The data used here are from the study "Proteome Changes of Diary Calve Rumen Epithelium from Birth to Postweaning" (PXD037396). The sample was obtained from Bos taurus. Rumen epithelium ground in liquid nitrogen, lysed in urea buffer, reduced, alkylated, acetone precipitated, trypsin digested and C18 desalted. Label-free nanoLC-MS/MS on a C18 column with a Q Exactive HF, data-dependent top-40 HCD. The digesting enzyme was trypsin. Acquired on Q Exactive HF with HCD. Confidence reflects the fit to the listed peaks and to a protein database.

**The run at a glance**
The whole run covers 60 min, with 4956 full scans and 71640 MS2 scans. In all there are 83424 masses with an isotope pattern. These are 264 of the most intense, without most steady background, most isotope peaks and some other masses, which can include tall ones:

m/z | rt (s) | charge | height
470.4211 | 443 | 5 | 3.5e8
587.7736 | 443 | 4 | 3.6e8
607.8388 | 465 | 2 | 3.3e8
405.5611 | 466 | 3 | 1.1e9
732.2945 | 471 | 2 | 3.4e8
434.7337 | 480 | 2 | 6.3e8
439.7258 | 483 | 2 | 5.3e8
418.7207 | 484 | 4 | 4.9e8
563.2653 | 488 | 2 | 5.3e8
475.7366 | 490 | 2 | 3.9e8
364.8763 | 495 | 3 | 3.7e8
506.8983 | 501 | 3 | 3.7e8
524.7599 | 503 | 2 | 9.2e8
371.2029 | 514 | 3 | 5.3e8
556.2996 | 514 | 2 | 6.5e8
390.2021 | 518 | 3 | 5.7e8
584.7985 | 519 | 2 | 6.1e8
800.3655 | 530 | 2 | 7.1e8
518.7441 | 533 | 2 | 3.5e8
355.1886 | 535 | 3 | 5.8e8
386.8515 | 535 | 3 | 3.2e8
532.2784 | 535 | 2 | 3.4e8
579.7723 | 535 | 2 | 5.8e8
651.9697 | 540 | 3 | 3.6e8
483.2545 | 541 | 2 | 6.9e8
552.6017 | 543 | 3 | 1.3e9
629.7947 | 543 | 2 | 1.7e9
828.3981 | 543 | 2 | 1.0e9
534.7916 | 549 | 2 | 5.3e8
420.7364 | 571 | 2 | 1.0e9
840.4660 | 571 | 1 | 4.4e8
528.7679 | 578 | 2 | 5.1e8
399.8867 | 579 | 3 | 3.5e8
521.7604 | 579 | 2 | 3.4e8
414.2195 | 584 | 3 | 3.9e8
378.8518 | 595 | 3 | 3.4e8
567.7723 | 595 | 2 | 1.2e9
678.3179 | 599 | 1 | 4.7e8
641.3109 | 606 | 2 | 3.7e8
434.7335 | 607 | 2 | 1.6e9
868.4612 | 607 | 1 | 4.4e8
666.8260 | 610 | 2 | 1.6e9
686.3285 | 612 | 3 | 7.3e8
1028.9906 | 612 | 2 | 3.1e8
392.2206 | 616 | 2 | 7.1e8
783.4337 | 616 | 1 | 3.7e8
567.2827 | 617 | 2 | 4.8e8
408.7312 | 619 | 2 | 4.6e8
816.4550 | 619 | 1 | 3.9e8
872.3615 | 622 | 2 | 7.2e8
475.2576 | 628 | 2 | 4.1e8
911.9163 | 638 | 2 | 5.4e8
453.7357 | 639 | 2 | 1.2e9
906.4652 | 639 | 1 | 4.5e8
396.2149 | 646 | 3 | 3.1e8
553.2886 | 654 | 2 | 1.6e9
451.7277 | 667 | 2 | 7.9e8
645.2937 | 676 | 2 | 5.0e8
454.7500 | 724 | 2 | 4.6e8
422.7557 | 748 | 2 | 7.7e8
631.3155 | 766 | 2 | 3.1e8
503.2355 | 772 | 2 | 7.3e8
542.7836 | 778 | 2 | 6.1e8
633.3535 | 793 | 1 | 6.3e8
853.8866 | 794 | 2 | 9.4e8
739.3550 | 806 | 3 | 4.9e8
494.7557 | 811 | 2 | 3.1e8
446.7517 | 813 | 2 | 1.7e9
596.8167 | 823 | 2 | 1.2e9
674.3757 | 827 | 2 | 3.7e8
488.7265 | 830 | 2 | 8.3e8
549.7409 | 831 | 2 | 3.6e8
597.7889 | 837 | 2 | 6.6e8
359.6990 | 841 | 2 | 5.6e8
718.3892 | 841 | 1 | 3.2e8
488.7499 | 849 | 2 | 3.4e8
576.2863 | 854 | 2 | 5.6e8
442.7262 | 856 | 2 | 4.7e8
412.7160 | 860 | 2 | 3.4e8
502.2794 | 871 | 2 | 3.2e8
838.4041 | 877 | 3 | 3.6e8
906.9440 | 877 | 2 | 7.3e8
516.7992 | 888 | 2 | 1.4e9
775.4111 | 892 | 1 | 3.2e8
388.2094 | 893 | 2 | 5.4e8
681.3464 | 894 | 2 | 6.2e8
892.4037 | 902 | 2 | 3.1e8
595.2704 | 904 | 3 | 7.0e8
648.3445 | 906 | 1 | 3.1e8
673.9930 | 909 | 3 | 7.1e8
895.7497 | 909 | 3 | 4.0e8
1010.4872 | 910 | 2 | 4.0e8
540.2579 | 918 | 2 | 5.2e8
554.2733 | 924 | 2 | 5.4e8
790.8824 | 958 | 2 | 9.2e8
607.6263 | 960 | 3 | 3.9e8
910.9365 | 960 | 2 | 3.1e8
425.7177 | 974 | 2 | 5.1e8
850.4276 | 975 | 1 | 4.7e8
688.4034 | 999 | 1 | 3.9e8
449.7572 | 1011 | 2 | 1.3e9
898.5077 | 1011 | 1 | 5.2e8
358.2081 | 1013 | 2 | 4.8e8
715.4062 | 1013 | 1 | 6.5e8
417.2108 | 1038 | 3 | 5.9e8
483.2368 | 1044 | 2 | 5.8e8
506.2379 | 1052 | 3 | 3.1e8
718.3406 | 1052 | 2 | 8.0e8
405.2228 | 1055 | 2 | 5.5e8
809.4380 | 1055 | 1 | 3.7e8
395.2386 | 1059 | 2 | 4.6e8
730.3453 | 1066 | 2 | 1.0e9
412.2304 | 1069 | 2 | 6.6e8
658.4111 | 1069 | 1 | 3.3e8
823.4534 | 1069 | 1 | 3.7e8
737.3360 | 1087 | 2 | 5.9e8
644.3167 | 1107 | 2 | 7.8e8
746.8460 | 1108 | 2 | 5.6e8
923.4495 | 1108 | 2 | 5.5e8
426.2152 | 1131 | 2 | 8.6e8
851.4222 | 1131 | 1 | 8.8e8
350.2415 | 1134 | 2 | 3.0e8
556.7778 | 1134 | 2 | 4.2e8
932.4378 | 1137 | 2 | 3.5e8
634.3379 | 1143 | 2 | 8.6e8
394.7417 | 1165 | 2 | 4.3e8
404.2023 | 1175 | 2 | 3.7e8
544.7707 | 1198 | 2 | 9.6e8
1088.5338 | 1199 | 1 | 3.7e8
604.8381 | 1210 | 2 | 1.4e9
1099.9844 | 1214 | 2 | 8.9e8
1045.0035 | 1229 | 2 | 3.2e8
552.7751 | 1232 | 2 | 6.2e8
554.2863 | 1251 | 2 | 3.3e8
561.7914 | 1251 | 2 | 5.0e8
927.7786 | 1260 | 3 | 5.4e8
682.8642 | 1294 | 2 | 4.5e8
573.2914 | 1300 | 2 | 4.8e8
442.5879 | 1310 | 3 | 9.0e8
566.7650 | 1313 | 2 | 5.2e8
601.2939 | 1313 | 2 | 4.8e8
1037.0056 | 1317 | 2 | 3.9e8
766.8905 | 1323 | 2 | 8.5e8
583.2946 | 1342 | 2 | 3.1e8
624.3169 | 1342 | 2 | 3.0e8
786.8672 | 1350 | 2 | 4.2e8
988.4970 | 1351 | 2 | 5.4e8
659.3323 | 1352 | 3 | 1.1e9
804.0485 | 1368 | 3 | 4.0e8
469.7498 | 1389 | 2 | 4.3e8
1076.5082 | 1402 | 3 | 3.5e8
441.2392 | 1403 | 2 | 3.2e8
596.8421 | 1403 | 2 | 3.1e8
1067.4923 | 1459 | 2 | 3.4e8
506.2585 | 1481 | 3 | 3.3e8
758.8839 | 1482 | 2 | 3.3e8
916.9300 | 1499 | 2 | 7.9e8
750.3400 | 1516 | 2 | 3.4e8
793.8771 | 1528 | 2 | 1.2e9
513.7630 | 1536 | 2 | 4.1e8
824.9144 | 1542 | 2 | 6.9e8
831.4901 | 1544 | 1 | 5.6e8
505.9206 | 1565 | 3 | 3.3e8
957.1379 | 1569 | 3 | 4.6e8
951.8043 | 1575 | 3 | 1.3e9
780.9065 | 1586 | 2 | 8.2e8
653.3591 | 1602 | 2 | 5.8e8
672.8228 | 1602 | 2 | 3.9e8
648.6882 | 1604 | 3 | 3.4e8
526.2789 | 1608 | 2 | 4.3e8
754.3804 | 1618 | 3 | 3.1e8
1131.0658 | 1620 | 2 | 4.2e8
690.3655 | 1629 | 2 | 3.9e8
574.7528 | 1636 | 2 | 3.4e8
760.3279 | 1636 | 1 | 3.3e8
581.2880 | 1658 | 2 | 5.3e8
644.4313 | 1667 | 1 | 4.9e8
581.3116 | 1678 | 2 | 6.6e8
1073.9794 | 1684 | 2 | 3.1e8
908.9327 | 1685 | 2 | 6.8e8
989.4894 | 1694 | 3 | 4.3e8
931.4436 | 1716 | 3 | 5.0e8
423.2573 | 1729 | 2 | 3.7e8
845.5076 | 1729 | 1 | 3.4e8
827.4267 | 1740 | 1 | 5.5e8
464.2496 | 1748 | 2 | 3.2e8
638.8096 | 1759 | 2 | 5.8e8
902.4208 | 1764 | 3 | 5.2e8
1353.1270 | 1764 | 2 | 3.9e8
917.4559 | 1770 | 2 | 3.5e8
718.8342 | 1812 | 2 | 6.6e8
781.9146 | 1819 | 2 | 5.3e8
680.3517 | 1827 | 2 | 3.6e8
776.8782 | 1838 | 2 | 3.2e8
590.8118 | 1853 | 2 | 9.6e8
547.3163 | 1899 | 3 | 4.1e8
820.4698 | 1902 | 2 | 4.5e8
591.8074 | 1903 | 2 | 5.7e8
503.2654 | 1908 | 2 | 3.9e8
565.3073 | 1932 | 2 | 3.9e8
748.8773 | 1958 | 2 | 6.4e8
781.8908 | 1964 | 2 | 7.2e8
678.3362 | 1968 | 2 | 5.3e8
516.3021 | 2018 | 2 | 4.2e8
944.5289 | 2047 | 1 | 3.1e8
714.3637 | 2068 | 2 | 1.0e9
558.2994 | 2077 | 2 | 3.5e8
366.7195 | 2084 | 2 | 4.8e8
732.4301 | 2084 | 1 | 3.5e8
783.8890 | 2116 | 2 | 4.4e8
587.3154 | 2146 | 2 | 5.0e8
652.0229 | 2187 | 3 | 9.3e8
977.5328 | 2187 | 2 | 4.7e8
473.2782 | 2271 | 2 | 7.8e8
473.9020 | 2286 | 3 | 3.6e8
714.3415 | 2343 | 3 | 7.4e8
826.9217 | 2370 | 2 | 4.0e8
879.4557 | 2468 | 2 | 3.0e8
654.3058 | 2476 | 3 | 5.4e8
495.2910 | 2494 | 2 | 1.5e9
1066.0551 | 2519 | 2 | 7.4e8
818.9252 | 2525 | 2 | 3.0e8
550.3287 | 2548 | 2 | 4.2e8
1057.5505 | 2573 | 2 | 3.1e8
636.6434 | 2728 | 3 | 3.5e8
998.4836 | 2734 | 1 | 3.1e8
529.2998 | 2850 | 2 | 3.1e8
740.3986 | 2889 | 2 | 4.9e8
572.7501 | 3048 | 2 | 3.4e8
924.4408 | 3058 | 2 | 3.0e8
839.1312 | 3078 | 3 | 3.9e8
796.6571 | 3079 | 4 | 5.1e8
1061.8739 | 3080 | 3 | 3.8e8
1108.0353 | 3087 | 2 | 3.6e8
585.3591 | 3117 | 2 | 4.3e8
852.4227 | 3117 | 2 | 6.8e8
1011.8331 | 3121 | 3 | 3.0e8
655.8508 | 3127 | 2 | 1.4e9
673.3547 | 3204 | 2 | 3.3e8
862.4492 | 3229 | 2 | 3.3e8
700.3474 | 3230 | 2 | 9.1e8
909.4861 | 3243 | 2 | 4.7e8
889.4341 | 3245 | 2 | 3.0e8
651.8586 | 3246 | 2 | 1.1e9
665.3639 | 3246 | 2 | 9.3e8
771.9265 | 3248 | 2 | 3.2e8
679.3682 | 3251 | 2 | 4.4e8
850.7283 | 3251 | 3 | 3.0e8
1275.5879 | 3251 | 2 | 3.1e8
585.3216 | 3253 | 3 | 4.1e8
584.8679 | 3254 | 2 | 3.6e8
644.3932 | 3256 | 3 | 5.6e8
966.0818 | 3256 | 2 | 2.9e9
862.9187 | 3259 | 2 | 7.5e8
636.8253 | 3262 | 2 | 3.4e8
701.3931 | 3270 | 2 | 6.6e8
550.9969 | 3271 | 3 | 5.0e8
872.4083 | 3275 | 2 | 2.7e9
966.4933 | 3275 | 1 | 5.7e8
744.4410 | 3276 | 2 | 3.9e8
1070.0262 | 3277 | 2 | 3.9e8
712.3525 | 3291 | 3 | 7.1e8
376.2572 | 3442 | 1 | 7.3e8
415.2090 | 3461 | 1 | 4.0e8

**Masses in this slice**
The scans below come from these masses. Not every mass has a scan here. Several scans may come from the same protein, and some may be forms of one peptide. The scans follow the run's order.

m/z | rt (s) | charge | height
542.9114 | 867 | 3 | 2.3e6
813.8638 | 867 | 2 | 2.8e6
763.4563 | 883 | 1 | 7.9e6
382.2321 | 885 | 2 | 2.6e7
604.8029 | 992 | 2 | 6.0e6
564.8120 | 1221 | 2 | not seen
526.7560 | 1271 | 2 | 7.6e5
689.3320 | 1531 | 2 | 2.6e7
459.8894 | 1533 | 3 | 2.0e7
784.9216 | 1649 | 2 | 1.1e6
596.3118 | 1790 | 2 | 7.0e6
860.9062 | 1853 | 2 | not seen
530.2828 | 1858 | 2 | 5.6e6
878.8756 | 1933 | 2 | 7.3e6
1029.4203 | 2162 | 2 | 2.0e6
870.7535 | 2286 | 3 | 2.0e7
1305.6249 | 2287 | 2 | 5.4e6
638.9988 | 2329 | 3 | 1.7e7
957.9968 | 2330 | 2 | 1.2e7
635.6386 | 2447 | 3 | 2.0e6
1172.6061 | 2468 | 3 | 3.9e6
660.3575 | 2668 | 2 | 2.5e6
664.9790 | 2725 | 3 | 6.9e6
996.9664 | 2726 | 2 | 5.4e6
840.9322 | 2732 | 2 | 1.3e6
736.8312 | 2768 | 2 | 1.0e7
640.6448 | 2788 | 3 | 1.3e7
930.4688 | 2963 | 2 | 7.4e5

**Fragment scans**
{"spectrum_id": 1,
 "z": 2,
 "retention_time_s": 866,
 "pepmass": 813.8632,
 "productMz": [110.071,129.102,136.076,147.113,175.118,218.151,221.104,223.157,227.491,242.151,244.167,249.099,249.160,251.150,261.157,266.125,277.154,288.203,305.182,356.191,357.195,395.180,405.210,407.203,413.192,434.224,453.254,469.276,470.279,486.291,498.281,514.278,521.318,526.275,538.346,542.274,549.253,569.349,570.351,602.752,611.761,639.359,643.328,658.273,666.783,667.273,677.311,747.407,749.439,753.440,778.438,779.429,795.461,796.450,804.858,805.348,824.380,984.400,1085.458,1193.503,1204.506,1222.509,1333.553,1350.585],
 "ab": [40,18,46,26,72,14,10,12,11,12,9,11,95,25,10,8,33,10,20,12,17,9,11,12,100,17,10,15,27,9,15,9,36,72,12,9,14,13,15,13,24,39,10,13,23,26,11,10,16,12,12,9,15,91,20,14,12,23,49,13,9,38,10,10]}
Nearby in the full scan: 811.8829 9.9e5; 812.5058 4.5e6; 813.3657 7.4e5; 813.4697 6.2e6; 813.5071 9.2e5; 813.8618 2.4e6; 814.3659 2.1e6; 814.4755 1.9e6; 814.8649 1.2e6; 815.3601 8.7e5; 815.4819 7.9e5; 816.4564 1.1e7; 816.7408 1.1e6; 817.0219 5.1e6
Interpreted peaks: y(1) +K at 147.11, y(2) +A at 218.15, y(3) +S at 305.18, y(4) +E at 434.22, y(5) +D at 549.25, y(6) +Q at 677.31, y(7) +F at 824.38, y(8) +C[Carbamidomethyl] at 984.40, y(9) +T at 1085.46, y(10) +H at 1222.51, y(10) 2+ at 611.76, y(11) +Q at 1350.59, b(2) +YI at 277.15, b(3) +Q at 405.21, b(4) +H at 542.27, b(5) +T at 643.33, b(9) at 1193.50, y(1)-H2O at 129.10, y(10)-H2O at 1204.51, y(10)-H2O 2+ at 602.75, y(11)-NH3 at 1333.55, y(11)-H2O 2+ at 666.78, y(11)-NH3 2+ at 667.27, a(2) at 249.16, a(4) at 514.28, parent-H2O 2+ at 804.86, parent-NH3 2+ at 805.35, internal IQ at 242.15, internal QH at 266.13, imm. H at 110.07, imm. Y at 136.08
Putative IDs:
1. YIQHTC[Carbamidomethyl]FQDESAK, probability 99%
From: Plakophilin-1 (PKP1, Q28161)

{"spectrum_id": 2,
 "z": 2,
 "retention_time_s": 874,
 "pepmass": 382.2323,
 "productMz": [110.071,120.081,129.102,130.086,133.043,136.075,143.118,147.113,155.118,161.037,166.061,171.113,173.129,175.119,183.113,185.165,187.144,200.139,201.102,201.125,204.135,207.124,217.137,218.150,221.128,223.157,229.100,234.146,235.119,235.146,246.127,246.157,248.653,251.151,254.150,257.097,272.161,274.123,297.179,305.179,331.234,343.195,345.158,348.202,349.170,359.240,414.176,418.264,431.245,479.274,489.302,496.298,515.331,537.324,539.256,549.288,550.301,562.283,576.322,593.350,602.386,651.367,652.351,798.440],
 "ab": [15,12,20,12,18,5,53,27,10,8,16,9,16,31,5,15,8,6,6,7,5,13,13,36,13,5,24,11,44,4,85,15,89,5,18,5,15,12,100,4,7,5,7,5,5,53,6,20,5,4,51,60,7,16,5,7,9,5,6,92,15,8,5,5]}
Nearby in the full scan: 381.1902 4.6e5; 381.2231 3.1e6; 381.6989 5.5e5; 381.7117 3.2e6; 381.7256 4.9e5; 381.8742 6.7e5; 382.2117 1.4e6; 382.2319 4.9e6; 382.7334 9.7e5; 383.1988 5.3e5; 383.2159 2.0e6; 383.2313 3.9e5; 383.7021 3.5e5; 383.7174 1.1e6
Interpreted peaks: y(1) +R at 175.12, y(2) +A at 246.16, y(3) +I at 359.24, y(4) +H at 496.30, y(4) 2+ at 248.65, y(5) +P at 593.35, y(5) 2+ at 297.18, b(2) +GL at 171.11, y(4)-NH3 at 479.27, y(5)-NH3 at 576.32, a(2) at 143.12, internal PH-CO at 207.12, internal HI-CO at 223.16, internal PH at 235.12, internal HI at 251.15, internal LPH at 348.20, imm. H at 110.07
Putative IDs:
1. GLPHIAR, probability 95%
From: Plakophilin-1 (PKP1, Q28161)
Probable co-eluting peptide: C[Carbamidomethyl]LASIAK (2+), giving y(1) at 147.11, y(2) at 218.15, b(2) at 274.12, y(3) at 331.23, b(3) at 345.16, y(4) at 418.26, y(5) at 489.30, y(6) at 602.39

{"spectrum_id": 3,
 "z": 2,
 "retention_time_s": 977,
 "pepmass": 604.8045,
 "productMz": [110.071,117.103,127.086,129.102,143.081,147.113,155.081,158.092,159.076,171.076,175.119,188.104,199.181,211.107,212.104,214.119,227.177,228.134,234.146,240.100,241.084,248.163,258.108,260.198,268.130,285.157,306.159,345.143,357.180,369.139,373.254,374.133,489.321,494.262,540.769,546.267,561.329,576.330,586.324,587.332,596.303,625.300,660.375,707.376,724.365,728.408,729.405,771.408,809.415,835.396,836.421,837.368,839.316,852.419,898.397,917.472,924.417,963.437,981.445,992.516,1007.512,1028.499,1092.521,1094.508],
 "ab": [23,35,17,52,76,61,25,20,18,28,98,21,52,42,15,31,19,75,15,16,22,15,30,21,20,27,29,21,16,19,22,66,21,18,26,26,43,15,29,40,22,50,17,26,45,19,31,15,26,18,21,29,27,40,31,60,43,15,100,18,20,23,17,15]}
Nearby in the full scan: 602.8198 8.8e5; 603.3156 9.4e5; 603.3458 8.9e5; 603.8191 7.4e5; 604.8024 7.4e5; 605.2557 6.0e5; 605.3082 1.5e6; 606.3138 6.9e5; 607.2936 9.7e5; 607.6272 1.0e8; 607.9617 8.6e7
Interpreted peaks: y(1) +K at 147.11, y(4) +M[Oxidation]TV at 494.26, y(5) +M at 625.30, y(6) +V at 724.37, y(7) +Q at 852.42, b(2) +VQ at 228.13, b(3) +E at 357.18, b(8) at 963.44, y(1)-H2O at 129.10, y(6)-CH4SO at 660.38, y(7)-NH3 at 835.40, y(8)-CH4SO at 917.47, y(9)-NH3 at 1092.52, y(9)-H2O 2+ at 546.27, b(2)-NH3 at 211.11
Putative IDs:
1. VQEQVMM[Oxidation]TVK, probability 95%
From: Plakophilin-1 (PKP1, Q28161)

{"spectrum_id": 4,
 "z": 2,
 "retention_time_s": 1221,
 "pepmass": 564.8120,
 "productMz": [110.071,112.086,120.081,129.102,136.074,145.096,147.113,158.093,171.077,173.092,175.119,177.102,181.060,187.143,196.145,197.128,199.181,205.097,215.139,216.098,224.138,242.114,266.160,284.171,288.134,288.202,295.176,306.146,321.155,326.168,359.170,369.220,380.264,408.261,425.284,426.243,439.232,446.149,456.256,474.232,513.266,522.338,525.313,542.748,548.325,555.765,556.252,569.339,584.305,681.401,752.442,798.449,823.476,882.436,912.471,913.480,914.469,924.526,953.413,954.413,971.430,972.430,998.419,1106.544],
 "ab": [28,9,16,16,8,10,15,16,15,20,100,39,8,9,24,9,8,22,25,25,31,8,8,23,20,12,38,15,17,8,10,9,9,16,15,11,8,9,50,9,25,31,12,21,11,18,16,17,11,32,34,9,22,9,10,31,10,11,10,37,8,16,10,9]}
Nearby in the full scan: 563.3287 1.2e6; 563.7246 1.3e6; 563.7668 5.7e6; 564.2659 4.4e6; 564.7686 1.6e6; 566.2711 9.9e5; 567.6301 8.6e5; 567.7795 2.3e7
Interpreted peaks: y(1) +K at 147.11, y(2) +H at 284.17, y(4) +AA at 426.24, y(5) +V at 525.31, y(7) +GV at 681.40, y(8) +A at 752.44, y(9) +A at 823.48, y(10) +T at 924.53, b(2) +GF at 205.10, b(3) +T at 306.15, y(1)-H2O at 129.10, y(2)-H2O at 266.16, b(3)-H2O at 288.13, b(4)-H2O at 359.17, a(2) at 177.10, imm. H at 110.07, imm. F at 120.08
Putative IDs:
1. GFTAAGVVAAHK, probability 99%
From: Pyrroline-5-carboxylate reductase 1, mitochondrial (PYCR1, Q58DT4)

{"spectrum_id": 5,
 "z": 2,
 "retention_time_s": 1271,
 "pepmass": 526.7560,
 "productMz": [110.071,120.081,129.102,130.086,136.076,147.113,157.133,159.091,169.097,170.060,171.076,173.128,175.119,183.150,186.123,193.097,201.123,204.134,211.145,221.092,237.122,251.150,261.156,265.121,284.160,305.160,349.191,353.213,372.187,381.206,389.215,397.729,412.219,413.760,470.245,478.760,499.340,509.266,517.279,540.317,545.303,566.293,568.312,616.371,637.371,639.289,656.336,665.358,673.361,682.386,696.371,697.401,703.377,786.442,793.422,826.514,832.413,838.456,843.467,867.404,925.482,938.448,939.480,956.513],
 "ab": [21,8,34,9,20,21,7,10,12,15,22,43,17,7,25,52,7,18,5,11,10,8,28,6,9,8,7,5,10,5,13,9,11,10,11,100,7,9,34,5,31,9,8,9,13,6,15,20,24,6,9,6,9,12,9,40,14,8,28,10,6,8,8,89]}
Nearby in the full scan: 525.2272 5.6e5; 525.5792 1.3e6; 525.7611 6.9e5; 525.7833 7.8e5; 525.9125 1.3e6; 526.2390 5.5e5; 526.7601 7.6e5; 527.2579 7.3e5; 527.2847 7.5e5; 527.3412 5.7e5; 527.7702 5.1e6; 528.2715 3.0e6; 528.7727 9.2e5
Interpreted peaks: y(1) +K at 147.11, y(3) +MA at 349.19, y(5) +PA at 517.28, y(7) +SV at 703.38, y(8) +E at 832.41, b(2) +GY at 221.09, y(1)-H2O at 129.10, y(1)-NH3 at 130.09, y(2)-NH3 at 201.12, a(2) at 193.10, imm. Y at 136.08
Putative IDs:
1. GYESVPAMAK, probability 99%
From: Epidermal growth factor receptor kinase substrate 8-like protein 2 (EPS8L2, G5E5T1)

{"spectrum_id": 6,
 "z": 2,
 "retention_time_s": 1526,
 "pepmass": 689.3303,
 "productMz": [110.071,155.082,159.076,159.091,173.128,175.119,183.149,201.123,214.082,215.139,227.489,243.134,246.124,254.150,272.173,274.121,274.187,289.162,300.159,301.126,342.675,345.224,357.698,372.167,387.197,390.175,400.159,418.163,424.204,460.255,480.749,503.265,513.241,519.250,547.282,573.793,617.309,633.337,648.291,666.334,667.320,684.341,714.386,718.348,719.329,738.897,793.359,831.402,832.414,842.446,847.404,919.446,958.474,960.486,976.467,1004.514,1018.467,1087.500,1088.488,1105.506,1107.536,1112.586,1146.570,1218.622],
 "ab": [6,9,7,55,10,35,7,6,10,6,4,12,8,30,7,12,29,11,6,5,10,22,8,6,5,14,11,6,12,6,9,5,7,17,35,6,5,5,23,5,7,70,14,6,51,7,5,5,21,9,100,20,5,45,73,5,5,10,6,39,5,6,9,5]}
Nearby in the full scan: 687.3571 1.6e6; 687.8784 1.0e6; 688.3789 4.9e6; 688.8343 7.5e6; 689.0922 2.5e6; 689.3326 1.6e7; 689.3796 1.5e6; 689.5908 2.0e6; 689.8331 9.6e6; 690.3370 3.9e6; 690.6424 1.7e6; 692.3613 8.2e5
Interpreted peaks: y(1) +R at 175.12, y(2) +V at 274.19, y(3) +A at 345.22, y(4) +D at 460.26, y(5) +S at 547.28, y(6) +H at 684.34, y(6) 2+ at 342.68, y(7) +Y at 847.40, y(7) 2+ at 424.20, y(8) +L at 960.49, y(8) 2+ at 480.75, y(9) +W at 1146.57, y(9) 2+ at 573.79, y(10) 2+ +S at 617.31, y(6)-H2O at 666.33, y(6)-NH3 at 667.32, b(3)-H2O at 214.08, b(4)-H2O at 400.16, b(5)-H2O at 513.24, internal SW-CO at 246.12, internal SW at 274.12, imm. H at 110.07, imm. W at 159.09
Putative IDs:
1. GSSWLYHSDAVR, probability 99%
From: Plakophilin-1 (PKP1, Q28161)

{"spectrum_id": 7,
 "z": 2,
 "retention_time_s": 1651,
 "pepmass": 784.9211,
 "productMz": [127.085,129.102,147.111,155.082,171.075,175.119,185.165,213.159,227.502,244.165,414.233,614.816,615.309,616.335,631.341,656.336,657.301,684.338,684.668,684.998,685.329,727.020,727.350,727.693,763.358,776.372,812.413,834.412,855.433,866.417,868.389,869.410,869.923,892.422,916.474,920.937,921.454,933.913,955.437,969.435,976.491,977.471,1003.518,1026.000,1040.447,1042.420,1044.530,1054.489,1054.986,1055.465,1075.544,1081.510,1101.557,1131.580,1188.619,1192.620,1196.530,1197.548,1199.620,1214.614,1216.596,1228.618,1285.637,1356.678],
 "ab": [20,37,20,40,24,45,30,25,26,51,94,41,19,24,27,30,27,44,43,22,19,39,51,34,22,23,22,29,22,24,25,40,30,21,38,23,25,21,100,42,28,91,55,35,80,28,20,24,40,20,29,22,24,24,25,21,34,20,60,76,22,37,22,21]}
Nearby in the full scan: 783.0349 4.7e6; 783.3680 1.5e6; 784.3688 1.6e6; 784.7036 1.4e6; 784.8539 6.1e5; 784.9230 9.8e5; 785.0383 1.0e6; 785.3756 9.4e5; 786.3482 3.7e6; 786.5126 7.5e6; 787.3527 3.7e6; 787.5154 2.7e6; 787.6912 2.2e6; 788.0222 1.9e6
Interpreted peaks: y(1) +R at 175.12, y(5) at 616.34, y(8) +SNV at 916.47, y(9) +S at 1003.52, y(11) +GA at 1131.58, y(12) +P at 1228.62, y(12) 2+ at 614.82, y(13) +G at 1285.64, y(14) +A at 1356.68, b(2) +VL at 213.16, y(7)-NH3 at 812.41, a(2) at 185.17
Putative IDs:
1. VLAGPGASSNVAELQR, probability 99%
From: von Willebrand factor (VWF, A0AAA9SUN5)

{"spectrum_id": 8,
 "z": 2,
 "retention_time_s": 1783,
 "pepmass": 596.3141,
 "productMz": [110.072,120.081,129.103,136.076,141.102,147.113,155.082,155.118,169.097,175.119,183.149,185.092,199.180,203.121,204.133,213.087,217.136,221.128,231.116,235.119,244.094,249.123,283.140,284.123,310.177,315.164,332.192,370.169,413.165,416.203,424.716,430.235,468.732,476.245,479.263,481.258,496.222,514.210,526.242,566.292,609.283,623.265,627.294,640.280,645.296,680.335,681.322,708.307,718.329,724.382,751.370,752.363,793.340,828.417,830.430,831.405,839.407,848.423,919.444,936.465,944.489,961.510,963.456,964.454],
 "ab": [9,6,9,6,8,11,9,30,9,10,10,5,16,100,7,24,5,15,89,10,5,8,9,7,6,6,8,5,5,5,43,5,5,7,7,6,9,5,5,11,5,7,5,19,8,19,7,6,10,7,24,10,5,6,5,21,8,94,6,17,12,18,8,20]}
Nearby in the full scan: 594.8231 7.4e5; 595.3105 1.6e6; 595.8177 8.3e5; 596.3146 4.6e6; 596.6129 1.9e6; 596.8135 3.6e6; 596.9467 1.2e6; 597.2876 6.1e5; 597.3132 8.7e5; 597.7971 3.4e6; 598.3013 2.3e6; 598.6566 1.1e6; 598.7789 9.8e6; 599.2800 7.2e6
Interpreted peaks: y(1) +K at 147.11, y(2) +G at 204.13, y(3) +Q at 332.19, y(4) +F at 479.26, y(5) +S at 566.29, y(6) +N at 680.34, y(7) +A at 751.37, y(8) +P at 848.42, y(8) 2+ at 424.72, y(9) +L at 961.51, y(9) 2+ at 481.26, b(2) +VM at 231.12, y(1)-H2O at 129.10, y(3)-NH3 at 315.16, y(8)-NH3 at 831.41, y(8)-NH3 2+ at 416.20, y(9)-NH3 at 944.49, a(2) at 203.12, internal PA-CO at 141.10, internal PA at 169.10, internal PAN at 283.14, internal PANS at 370.17, internal PANSFQ at 645.30, imm. F at 120.08
Putative IDs:
1. VMLPANSFQGK, probability 99%
From: 2,4-dienoyl-CoA reductase [(3E)-enoyl-CoA-producing], mitochondrial (DECR1, A0A3Q1LNW7)

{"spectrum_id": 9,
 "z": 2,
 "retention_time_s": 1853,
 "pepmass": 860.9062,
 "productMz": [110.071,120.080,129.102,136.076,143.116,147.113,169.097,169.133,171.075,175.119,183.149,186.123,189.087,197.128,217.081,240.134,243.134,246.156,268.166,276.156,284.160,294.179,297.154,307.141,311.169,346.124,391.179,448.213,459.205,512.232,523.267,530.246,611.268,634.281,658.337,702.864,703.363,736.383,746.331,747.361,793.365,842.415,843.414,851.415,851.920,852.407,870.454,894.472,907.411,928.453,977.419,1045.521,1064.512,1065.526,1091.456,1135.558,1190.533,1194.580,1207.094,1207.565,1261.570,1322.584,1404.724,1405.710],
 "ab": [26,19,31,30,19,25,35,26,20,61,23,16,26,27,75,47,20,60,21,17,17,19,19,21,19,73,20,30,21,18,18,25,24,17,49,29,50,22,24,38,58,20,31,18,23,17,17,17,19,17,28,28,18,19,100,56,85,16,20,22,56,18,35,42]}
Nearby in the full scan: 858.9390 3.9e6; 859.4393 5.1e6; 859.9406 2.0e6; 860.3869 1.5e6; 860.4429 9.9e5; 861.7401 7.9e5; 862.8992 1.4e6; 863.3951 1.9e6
Interpreted peaks: y(1) +K at 147.11, y(2) +C[Carbamidomethyl] at 307.14, y(7) at 793.37, y(8) +N at 907.41, b(8) at 928.45, y(1)-H2O at 129.10, b(2)-H2O at 197.13, b(3)-H2O at 268.17, b(11)-H2O at 1135.56, parent-NH3 2+ at 852.41, imm. H at 110.07, imm. F at 120.08, imm. Y at 136.08
Putative IDs:
1. LTALDYHNPAGFNC[Carbamidomethyl]K, probability 90%
From: RNA transcription, translation and transport factor protein (RTRAF, Q3T0S7)
Probable co-eluting peptide: SEELAVNDDLADSDAR (2+), giving y(1) at 175.12, b(2) at 217.08, y(2) at 246.16, b(3) at 346.12, y(4) at 448.21, b(5) at 530.25, y(6) at 634.28, y(7) at 747.36, y(9) at 977.42, y(10) at 1091.46, y(11) at 1190.53, y(12) at 1261.57

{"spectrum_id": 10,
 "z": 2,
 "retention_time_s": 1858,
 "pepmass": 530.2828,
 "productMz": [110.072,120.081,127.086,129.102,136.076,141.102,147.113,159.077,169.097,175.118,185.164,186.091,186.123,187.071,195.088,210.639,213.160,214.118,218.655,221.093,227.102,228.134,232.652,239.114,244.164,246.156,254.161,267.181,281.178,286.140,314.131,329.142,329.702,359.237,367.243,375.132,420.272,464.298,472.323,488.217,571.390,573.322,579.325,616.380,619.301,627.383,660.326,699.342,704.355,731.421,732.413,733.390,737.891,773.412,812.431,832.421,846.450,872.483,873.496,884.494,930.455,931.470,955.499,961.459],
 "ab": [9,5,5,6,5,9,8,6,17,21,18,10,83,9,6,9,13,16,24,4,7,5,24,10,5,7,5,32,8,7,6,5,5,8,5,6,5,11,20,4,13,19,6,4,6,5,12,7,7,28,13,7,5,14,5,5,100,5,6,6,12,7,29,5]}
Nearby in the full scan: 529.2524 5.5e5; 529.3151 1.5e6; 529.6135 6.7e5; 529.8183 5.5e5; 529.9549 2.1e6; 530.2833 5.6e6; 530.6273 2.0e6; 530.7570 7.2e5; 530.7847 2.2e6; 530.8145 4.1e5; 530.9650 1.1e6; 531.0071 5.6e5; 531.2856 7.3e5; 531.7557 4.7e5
Interpreted peaks: y(1) +R at 175.12, y(2) +A at 246.16, y(3) +L at 359.24, y(4) +L at 472.32, y(5) +V at 571.39, y(6) +C[Carbamidomethyl] at 731.42, y(7) +D at 846.45, b(2) +NV at 214.12, b(3) +D at 329.14, a(2) at 186.12, internal VDC[Carbamidomethyl] at 375.13, internal DC[Carbamidomethyl]VL at 488.22
Putative IDs:
1. NVDC[Carbamidomethyl]VLLAR, probability 99%
From: S-methyl-5'-thioadenosine phosphorylase (MTAP, Q3MHF7)
Probable co-eluting peptide: LPRPPPPEMPESLK (3+), giving y(1) at 147.11, b(3) at 367.24, b(4) at 464.30, y(5) at 573.32, b(8) at 884.49, y(8) at 930.46

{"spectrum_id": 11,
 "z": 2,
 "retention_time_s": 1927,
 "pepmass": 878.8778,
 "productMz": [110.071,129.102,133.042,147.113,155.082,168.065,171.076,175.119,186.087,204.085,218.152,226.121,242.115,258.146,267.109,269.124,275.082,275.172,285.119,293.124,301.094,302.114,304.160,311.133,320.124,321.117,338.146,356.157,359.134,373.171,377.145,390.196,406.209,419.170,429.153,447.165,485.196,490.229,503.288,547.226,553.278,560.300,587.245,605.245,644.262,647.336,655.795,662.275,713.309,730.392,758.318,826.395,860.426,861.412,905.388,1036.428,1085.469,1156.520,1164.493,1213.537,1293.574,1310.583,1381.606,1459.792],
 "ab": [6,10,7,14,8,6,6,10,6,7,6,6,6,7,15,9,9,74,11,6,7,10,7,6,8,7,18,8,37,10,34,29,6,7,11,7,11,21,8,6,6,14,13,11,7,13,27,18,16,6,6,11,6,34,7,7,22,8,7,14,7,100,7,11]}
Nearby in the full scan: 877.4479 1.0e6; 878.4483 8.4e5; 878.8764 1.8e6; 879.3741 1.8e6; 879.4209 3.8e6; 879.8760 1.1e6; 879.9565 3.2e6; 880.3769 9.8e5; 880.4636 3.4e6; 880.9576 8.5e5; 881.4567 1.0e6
Interpreted peaks: y(1) +K at 147.11, y(2) +Q at 275.17, y(3) +M at 406.21, y(4) +F at 553.28, y(5) +C[Carbamidomethyl] at 713.31, y(6) +I at 826.40, y(9) +GSD at 1085.47, y(10) +A at 1156.52, y(11) +G at 1213.54, y(12) +P at 1310.58, y(12) 2+ at 655.80, y(13) +A at 1381.61, b(3) +GGC[Carbamidomethyl] at 275.08, b(5) +TA at 447.17, y(1)-H2O at 129.10, y(2)-NH3 at 258.15, y(12)-NH3 at 1293.57, b(5)-H2O at 429.15, a(5) at 419.17, internal GAG at 186.09, internal APG at 226.12, internal GSDI at 373.17, internal PGAGSD at 485.20, imm. C(cam) at 133.04
Putative IDs:
1. GGC[Carbamidomethyl]TAPGAGSDIC[Carbamidomethyl]FMQK, probability 99%
From: a variant or close relative of Plakophilin-1 (PKP1, Q28161)

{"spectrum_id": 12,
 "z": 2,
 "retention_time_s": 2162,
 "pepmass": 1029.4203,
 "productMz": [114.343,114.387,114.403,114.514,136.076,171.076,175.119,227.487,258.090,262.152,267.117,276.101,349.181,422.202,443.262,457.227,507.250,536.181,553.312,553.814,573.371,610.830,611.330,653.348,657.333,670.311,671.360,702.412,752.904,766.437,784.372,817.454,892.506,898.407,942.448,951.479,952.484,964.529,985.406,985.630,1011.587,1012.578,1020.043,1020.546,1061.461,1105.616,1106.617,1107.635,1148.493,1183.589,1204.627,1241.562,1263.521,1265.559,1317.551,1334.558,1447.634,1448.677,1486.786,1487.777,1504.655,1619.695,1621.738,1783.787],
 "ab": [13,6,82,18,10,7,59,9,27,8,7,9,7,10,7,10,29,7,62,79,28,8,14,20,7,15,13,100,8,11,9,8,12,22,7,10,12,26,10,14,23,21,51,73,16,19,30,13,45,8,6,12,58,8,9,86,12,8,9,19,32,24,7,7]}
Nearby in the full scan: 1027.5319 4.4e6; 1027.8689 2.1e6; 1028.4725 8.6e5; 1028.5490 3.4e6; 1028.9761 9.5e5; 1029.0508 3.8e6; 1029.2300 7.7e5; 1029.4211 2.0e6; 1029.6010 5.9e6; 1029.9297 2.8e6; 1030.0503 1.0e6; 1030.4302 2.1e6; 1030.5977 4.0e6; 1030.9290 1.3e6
Interpreted peaks: y(1) +R at 175.12, y(2) +S at 262.15, y(3) +S at 349.18, y(5) +GT at 507.25, y(6) +Y at 670.31, y(8) +NN at 898.41, y(9) +Y at 1061.46, y(10) +S at 1148.49, y(11) +D at 1263.52, y(12) +A at 1334.56, y(13) +L at 1447.63, y(14) +G at 1504.66, y(15) +D at 1619.70, b(3) +GSM at 276.10, y(12)-NH3 at 1317.55, b(3)-H2O at 258.09, b(5)-H2O at 536.18, imm. Y at 136.08
Putative IDs:
1. GSMYDGLADSYNNYGTSSR, probability 90%
From: Plakophilin-1 (PKP1, Q28161)

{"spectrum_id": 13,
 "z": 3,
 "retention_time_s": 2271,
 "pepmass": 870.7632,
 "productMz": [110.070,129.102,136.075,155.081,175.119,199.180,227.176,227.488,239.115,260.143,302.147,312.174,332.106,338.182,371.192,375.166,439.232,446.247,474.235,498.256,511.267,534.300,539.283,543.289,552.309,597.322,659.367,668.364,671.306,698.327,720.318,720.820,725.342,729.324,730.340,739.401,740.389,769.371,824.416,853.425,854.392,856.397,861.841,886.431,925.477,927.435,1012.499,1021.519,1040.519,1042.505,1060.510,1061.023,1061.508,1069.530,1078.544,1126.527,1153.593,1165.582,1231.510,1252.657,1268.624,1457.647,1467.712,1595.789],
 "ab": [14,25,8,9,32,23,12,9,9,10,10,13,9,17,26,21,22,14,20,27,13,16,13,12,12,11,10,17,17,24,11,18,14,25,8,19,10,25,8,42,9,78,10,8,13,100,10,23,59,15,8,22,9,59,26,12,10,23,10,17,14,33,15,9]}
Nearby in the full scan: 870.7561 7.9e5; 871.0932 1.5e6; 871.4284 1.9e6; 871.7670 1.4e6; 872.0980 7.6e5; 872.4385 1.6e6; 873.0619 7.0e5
Interpreted peaks: y(1) +R at 175.12, y(5) at 698.33, y(6) +A at 769.37, y(7) +S at 856.40, y(8) +A at 927.44, y(9) +L at 1040.52, y(10) +I at 1153.59, y(11) +D at 1268.62, b(2) +LL at 227.18, b(5) +TSH at 552.31, b(8) +TGN at 824.42, b(9) +T at 925.48, b(10) +S at 1012.50, b(11) +N at 1126.53, b(14) +SED at 1457.65, b(14) 2+ at 729.32, b(5)-H2O at 534.30, b(14)-H2O 2+ at 720.32, b(14)-NH3 2+ at 720.82, a(2) at 199.18, internal HT at 239.12, internal SED at 332.11, internal LTSH at 439.23, imm. H at 110.07, imm. Y at 136.08
Putative IDs:
1. LLTSHTGNTSNSEDILASAC[Carbamidomethyl]YTVR, probability 90%
From: Plakophilin-1 (PKP1, Q28161)

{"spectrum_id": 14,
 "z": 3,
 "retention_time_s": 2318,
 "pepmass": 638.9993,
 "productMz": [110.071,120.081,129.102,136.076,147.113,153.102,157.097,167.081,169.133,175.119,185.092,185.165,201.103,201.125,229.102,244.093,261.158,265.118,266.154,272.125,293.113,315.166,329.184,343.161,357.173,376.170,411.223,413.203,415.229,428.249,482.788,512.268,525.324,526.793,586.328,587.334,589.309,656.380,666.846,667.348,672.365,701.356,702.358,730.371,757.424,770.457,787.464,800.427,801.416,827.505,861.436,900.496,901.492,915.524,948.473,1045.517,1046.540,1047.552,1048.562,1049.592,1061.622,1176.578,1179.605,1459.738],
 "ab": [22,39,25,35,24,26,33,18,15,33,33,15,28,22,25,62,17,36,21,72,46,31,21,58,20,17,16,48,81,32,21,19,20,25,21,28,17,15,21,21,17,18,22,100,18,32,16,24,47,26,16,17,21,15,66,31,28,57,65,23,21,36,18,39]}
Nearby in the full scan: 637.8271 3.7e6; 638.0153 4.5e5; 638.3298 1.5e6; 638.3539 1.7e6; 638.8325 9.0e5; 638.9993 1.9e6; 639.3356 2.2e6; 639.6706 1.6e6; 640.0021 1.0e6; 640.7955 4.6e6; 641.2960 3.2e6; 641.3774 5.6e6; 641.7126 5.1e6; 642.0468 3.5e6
Interpreted peaks: y(1) +K at 147.11, y(2) +N at 261.16, y(4) +PG at 415.23, y(6) +KE at 672.37, y(7) +E at 801.42, y(8) +F at 948.47, y(9) +V at 1047.55, y(10) +E at 1176.58, y(13) +PSV at 1459.74, y(13) 2+ at 730.37, b(2) +VG at 157.10, b(3) +D at 272.13, b(4) +A at 343.16, a(2) at 129.10, a(4) at 315.17, internal GDA at 244.09, internal GDAI at 357.17, internal PSVE at 413.20, internal PSVEV at 512.27, imm. F at 120.08, y(9) iso1 at 1048.56
Putative IDs:
1. VGDAIPSVEVFEKEPGNK, probability 99%
From: Peroxiredoxin-5, mitochondrial (PRDX5, Q9BGI1)

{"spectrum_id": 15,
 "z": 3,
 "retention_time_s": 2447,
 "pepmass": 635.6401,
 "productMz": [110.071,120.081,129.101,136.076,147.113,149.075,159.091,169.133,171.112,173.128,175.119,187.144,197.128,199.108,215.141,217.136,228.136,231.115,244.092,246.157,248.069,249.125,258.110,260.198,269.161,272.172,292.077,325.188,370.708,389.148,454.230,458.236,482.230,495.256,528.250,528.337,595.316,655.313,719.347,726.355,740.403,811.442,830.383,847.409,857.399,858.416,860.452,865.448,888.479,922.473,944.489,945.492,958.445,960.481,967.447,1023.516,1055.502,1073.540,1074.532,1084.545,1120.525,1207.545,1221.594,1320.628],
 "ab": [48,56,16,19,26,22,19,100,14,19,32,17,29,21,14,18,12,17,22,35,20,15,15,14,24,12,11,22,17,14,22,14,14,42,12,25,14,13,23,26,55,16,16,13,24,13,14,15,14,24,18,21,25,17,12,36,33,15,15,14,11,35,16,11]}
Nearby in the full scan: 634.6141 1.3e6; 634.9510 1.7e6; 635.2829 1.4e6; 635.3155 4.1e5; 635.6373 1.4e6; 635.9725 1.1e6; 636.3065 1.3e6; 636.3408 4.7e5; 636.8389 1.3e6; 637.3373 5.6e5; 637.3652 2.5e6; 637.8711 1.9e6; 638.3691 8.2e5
Interpreted peaks: y(2) +HI at 269.16, y(4) +PE at 495.26, y(6) +SH at 719.35, y(7) +Q at 847.41, y(8) +L at 960.48, y(9) +C[Carbamidomethyl] at 1120.53, y(10) +S at 1207.55, y(11) +L at 1320.63, y(12) 2+ +M at 726.36, b(2) +PV at 197.13, b(3) +Q at 325.19, b(4) +E at 454.23, y(7)-NH3 at 830.38, a(2) at 169.13, internal QEM at 389.15, imm. H at 110.07
Putative IDs:
1. PVQEMLSC[Carbamidomethyl]LQSHPEHI, probability 99%
From: Glycerol-3-phosphate dehydrogenase [NAD(+)] (GPD1L, A6QQR7)

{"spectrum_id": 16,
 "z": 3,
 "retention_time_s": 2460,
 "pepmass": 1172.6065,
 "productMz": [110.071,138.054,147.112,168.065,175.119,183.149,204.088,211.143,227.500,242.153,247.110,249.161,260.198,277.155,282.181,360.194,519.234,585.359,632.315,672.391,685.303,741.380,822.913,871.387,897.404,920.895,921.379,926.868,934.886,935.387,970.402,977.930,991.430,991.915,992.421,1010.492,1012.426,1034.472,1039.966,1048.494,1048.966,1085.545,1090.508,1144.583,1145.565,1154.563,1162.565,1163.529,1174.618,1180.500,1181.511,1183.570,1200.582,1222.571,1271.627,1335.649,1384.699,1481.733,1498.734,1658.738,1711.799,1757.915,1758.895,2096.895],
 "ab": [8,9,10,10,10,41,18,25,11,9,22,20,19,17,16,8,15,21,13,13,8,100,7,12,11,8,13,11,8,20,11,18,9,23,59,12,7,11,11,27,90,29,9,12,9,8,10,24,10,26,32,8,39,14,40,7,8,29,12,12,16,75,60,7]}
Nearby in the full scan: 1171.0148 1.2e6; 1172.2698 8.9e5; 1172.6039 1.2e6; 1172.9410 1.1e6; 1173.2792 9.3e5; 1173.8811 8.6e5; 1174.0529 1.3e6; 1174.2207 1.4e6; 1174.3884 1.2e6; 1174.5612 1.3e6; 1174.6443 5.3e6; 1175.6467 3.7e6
Interpreted peaks: none made
Putative IDs: none found

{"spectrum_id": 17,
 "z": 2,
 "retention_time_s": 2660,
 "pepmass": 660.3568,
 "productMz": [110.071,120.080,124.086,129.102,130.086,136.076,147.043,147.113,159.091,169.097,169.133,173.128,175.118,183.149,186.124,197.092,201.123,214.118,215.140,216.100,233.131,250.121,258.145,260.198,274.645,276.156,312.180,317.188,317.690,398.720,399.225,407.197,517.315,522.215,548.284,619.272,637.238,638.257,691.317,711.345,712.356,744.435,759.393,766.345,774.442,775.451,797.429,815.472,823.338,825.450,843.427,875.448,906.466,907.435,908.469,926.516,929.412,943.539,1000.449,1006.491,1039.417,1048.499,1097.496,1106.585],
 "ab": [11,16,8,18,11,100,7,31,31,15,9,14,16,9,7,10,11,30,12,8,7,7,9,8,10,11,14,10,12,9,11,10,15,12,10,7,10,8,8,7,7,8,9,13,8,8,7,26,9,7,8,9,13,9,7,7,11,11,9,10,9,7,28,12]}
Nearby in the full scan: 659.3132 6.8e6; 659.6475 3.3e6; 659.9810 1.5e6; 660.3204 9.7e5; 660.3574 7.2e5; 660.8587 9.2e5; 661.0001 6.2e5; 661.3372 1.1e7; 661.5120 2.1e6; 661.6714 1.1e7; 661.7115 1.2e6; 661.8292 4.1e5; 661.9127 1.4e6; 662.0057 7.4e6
Interpreted peaks: y(1) +K at 147.11, y(2) +L at 260.20, y(4) +WA at 517.32, y(6) +NI at 744.44, y(7) +A at 815.47, y(8) +Q at 943.54, y(9) +Y at 1106.59, b(2) +VN at 214.12, y(1)-H2O at 129.10, y(1)-NH3 at 130.09, y(8)-NH3 at 926.52, b(2)-NH3 at 197.09, a(2) at 186.12, imm. Y at 136.08, imm. W at 159.09
Putative IDs:
1. VNYQANIWALK, probability 99%
From: S-methyl-5'-thioadenosine phosphorylase (MTAP, Q3MHF7)

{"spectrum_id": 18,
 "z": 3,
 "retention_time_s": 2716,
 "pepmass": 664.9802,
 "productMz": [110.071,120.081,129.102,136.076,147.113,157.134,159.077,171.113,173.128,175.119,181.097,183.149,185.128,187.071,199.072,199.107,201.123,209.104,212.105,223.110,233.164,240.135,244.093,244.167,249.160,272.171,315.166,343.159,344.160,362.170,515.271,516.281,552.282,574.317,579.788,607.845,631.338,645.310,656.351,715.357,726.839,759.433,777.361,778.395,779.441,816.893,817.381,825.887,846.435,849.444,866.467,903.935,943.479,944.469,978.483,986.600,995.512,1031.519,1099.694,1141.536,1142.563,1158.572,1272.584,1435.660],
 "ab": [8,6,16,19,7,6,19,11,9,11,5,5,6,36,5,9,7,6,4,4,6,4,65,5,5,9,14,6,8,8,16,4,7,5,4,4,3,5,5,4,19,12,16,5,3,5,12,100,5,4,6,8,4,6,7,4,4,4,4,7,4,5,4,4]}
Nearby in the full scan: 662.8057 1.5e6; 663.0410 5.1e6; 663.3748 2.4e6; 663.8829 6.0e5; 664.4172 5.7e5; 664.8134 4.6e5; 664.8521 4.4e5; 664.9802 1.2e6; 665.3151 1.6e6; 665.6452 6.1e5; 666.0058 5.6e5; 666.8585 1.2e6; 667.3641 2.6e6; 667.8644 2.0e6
Interpreted peaks: y(1) +R at 175.12, y(2) +P at 272.17, y(6) at 866.47, y(7) +E at 995.51, y(8) +Y at 1158.57, y(8) 2+ at 579.79, y(9) 2+ +M at 645.31, y(10) 2+ +Y at 726.84, y(11) 2+ +T at 777.36, y(12) 2+ +P at 825.89, y(14) 2+ +GV at 903.94, b(2) +DA at 187.07, b(3) +G at 244.09, b(4) +V at 343.16, y(4)-NH3 at 574.32, y(6)-NH3 at 849.44, y(7)-NH3 at 978.48, y(8)-NH3 at 1141.54, y(9)-NH3 at 1272.58, y(10)-NH3 at 1435.66, y(12)-H2O 2+ at 816.89, y(12)-NH3 2+ at 817.38, a(2) at 159.08, a(4) at 315.17, internal PT-CO at 171.11, internal PT-H2O at 181.10, internal PT at 199.11, internal PTY-H2O at 344.16, internal PTY at 362.17, imm. F at 120.08, imm. Y at 136.08
Putative IDs:
1. DAGVPTYMYEFQYRPR, probability 99%
From: Carboxylic ester hydrolase (BREH1, F6RL89)

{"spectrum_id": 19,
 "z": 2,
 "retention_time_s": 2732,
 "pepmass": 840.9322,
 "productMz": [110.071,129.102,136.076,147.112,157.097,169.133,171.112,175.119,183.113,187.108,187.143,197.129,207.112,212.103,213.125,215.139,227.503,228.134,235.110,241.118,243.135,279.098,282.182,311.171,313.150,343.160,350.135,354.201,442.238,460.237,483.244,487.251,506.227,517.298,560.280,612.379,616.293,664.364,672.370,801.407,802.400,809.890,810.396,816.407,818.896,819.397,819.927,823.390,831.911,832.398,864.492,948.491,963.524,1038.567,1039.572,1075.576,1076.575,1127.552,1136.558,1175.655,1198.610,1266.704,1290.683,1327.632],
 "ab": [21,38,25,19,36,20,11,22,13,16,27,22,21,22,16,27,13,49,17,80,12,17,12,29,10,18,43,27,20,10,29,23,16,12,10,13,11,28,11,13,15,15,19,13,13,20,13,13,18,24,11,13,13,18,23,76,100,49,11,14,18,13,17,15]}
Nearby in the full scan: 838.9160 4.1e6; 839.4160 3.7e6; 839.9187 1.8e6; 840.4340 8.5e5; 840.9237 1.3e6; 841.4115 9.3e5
Interpreted peaks: y(1) +K at 147.11, y(4) +LEQ at 517.30, y(5) +F at 664.36, y(7) +TV at 864.49, y(9) +PN at 1075.58, b(2) +GV at 157.10, b(3) +A at 228.13, b(5) +YD at 506.23, a(2) at 129.10, internal VPN at 311.17, internal PNT at 313.15, internal AYD at 350.14, internal PNTVFL at 672.37, imm. Y at 136.08, y(9) iso1 at 1076.58
Putative IDs:
1. GVAYDVPNTVFLEQK with an M+1 precursor, probability 80%
2. GVAYDVPN[Deamidated]TVFLEQK, probability 10%
From: Lanosterol 14-alpha demethylase (CYP51A1, Q4PJW3)

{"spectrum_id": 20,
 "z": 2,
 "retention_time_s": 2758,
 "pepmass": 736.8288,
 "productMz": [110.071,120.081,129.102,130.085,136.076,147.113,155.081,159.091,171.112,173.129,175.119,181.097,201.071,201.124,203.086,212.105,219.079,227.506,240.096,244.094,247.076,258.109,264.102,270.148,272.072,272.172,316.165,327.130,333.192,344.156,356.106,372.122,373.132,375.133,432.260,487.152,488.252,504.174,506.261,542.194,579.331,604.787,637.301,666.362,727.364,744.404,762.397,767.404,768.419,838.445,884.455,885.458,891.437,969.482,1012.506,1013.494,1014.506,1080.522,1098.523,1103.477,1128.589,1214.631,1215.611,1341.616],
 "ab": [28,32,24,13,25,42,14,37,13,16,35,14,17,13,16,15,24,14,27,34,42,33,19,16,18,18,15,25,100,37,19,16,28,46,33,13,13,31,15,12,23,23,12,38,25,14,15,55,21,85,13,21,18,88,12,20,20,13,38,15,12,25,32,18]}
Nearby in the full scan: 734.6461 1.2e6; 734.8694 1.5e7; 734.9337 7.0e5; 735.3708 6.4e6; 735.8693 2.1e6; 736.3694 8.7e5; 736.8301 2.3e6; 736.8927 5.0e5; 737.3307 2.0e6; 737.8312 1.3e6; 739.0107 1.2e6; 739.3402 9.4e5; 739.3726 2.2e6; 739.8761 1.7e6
Interpreted peaks: y(1) +K at 147.11, y(2) +W at 333.19, y(3) +V at 432.26, y(4) +F at 579.33, y(5) +S at 666.36, y(6) +T at 767.40, y(7) +A at 838.45, y(8) +M at 969.48, y(9) +E at 1098.52, y(11) +DQ at 1341.62, b(2) +MD at 247.08, b(3) +Q at 375.13, b(4) +E at 504.17, y(1)-H2O at 129.10, y(1)-NH3 at 130.09, y(2)-NH3 at 316.17, y(9)-H2O at 1080.52, y(10)-H2O 2+ at 604.79, b(4)-NH3 at 487.15, a(2) at 219.08, internal MA at 203.09, internal QE-H2O at 240.10, internal DQ at 244.09, internal QE at 258.11, internal DQE at 373.13, imm. F at 120.08, imm. W at 159.09
Putative IDs:
1. MDQEMATSFVWK, probability 99%
From: Carboxylic ester hydrolase (BREH1, F6RL89)

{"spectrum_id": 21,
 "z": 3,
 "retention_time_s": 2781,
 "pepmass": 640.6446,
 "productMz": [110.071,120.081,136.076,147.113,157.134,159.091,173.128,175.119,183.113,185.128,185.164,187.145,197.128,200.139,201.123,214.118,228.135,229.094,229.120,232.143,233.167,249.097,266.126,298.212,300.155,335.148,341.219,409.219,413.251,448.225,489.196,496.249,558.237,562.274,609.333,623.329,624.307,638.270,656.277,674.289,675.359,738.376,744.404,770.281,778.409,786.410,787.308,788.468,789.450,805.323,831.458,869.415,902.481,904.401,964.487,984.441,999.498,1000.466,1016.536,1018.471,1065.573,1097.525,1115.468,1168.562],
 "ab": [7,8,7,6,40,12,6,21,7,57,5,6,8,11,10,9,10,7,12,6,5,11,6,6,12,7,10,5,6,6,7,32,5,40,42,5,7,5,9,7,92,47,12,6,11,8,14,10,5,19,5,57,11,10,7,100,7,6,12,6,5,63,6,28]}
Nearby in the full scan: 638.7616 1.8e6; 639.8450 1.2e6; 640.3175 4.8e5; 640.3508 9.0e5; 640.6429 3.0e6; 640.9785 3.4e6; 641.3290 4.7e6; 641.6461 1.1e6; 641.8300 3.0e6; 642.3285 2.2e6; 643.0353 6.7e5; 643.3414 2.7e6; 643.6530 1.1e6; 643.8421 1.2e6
Interpreted peaks: y(1) +R at 175.12, y(2) +C[Carbamidomethyl] at 335.15, y(3) +L at 448.23, y(4) +N at 562.27, y(5) +I at 675.36, y(7) +NI at 902.48, y(8) +N at 1016.54, b(2) +QH at 266.13, b(6) at 674.29, b(7) +M at 805.32, b(8) +V at 904.40, y(8)-NH3 at 999.50, b(2)-NH3 at 249.10, b(6)-H2O at 656.28, b(7)-H2O at 787.31, b(10)-NH3 at 1115.47, b(10)-NH3 2+ at 558.24, internal NII at 341.22, imm. H at 110.07, imm. F at 120.08
Putative IDs:
1. QHFSSSMVNNIINLC[Carbamidomethyl]R, probability 99%
From: Plakophilin-1 (PKP1, Q28161)
Probable co-eluting peptide: LALDMEISAYR (2+), giving b(2) at 185.13, b(3) at 298.21, y(3) at 409.22, y(4) at 496.25, y(5) at 609.33, y(6) at 738.38, y(7) at 869.42, y(8) at 984.44, y(9) at 1097.53, y(10) at 1168.56

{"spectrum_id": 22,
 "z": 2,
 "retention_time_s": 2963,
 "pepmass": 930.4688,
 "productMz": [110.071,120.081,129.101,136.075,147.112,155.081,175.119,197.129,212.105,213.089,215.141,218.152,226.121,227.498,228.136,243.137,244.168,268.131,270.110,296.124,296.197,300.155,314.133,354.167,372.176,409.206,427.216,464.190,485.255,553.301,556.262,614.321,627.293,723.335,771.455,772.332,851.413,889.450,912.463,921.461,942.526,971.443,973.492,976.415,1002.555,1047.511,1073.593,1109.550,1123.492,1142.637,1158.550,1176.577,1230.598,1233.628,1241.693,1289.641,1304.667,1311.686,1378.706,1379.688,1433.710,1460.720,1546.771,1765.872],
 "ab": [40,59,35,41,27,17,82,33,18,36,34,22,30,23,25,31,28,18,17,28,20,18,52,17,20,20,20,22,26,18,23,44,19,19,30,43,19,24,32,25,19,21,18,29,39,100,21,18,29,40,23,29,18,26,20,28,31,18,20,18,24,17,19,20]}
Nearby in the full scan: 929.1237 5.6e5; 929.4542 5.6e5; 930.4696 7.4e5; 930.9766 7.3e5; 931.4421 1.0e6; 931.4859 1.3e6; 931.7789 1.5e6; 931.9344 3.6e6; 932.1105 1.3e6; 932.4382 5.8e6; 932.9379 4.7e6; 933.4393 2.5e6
Interpreted peaks: y(1) +K at 147.11, y(10) at 1002.56, y(11) +A at 1073.59, y(12) +C[Carbamidomethyl] at 1233.63, y(13) +A at 1304.67, y(14) +E at 1433.71, y(15) +L at 1546.77, b(2) +[Delta:H(2)C(2)]-DA at 213.09, b(3) +T at 314.13, b(4) +L at 427.22, b(5) +E at 556.26, b(6) +A at 627.29, y(1)-H2O at 129.10, y(17)-NH3 2+ at 851.41, b(3)-H2O at 296.12, b(4)-H2O at 409.21, parent-H2O 2+ at 921.46
Putative IDs:
1. [Delta:H(2)C(2)]-DATLEAC[Carbamidomethyl]AGALQNLTASK, probability 40%
2. other, probability 60%
From: Plakophilin-1 (PKP1, Q28161), if the peptide is right

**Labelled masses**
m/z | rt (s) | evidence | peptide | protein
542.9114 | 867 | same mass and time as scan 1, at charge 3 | YIQHTC[Carbamidomethyl]FQDESAK | PKP1
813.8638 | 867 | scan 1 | YIQHTC[Carbamidomethyl]FQDESAK | PKP1
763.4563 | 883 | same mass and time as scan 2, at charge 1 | GLPHIAR | PKP1
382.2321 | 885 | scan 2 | GLPHIAR | PKP1
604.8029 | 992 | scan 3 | VQEQVMM[Oxidation]TVK | PKP1
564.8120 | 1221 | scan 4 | GFTAAGVVAAHK | PYCR1
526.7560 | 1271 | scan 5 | GYESVPAMAK | EPS8L2
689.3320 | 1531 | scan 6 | GSSWLYHSDAVR | PKP1
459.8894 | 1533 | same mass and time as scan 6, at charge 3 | GSSWLYHSDAVR | PKP1
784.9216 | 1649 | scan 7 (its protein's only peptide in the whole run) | VLAGPGASSNVAELQR | VWF (rests on one peptide)
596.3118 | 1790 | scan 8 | VMLPANSFQGK | DECR1
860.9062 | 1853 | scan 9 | LTALDYHNPAGFNC[Carbamidomethyl]K | RTRAF
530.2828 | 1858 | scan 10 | NVDC[Carbamidomethyl]VLLAR | MTAP
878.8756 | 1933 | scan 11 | GGC[Carbamidomethyl]TAPGAGSDIC[Carbamidomethyl]FMQK | a variant or close relative of PKP1
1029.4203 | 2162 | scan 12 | GSMYDGLADSYNNYGTSSR | PKP1
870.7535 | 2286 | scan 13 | LLTSHTGNTSNSEDILASAC[Carbamidomethyl]YTVR | PKP1
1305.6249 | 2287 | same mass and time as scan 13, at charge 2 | LLTSHTGNTSNSEDILASAC[Carbamidomethyl]YTVR | PKP1
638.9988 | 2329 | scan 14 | VGDAIPSVEVFEKEPGNK | PRDX5
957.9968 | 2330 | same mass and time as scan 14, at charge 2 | VGDAIPSVEVFEKEPGNK | PRDX5
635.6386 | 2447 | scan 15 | PVQEMLSC[Carbamidomethyl]LQSHPEHI | GPD1L
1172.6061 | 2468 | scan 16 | unlabelled | -
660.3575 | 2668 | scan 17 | VNYQANIWALK | MTAP
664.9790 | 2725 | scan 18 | DAGVPTYMYEFQYRPR | BREH1
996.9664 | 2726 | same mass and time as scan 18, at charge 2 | DAGVPTYMYEFQYRPR | BREH1
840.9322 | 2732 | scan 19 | GVAYDVPNTVFLEQK with an M+1 precursor (uncertain) | CYP51A1
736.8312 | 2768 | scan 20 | MDQEMATSFVWK | BREH1
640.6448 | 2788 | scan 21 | QHFSSSMVNNIINLC[Carbamidomethyl]R | PKP1
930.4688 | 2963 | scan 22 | [Delta:H(2)C(2)]-DATLEAC[Carbamidomethyl]AGALQNLTASK (only a guess) | PKP1, if the peptide is right

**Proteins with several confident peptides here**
- Scans 1, 2, 3, 6, 11, 12, 13 and 21: 8 peptides of Plakophilin-1 (PKP1, Q28161) or of its close relatives. Scan 22 may belong here too.
- Scans 10 and 17: 2 peptides of S-methyl-5'-thioadenosine phosphorylase (MTAP, Q3MHF7). These scans cover residues 52-60 and 72-82 of its 283 residues.
- Scans 18 and 20: 2 peptides of Carboxylic ester hydrolase (BREH1, F6RL89). These scans cover residues 373-384 and 439-454 of its 567 residues.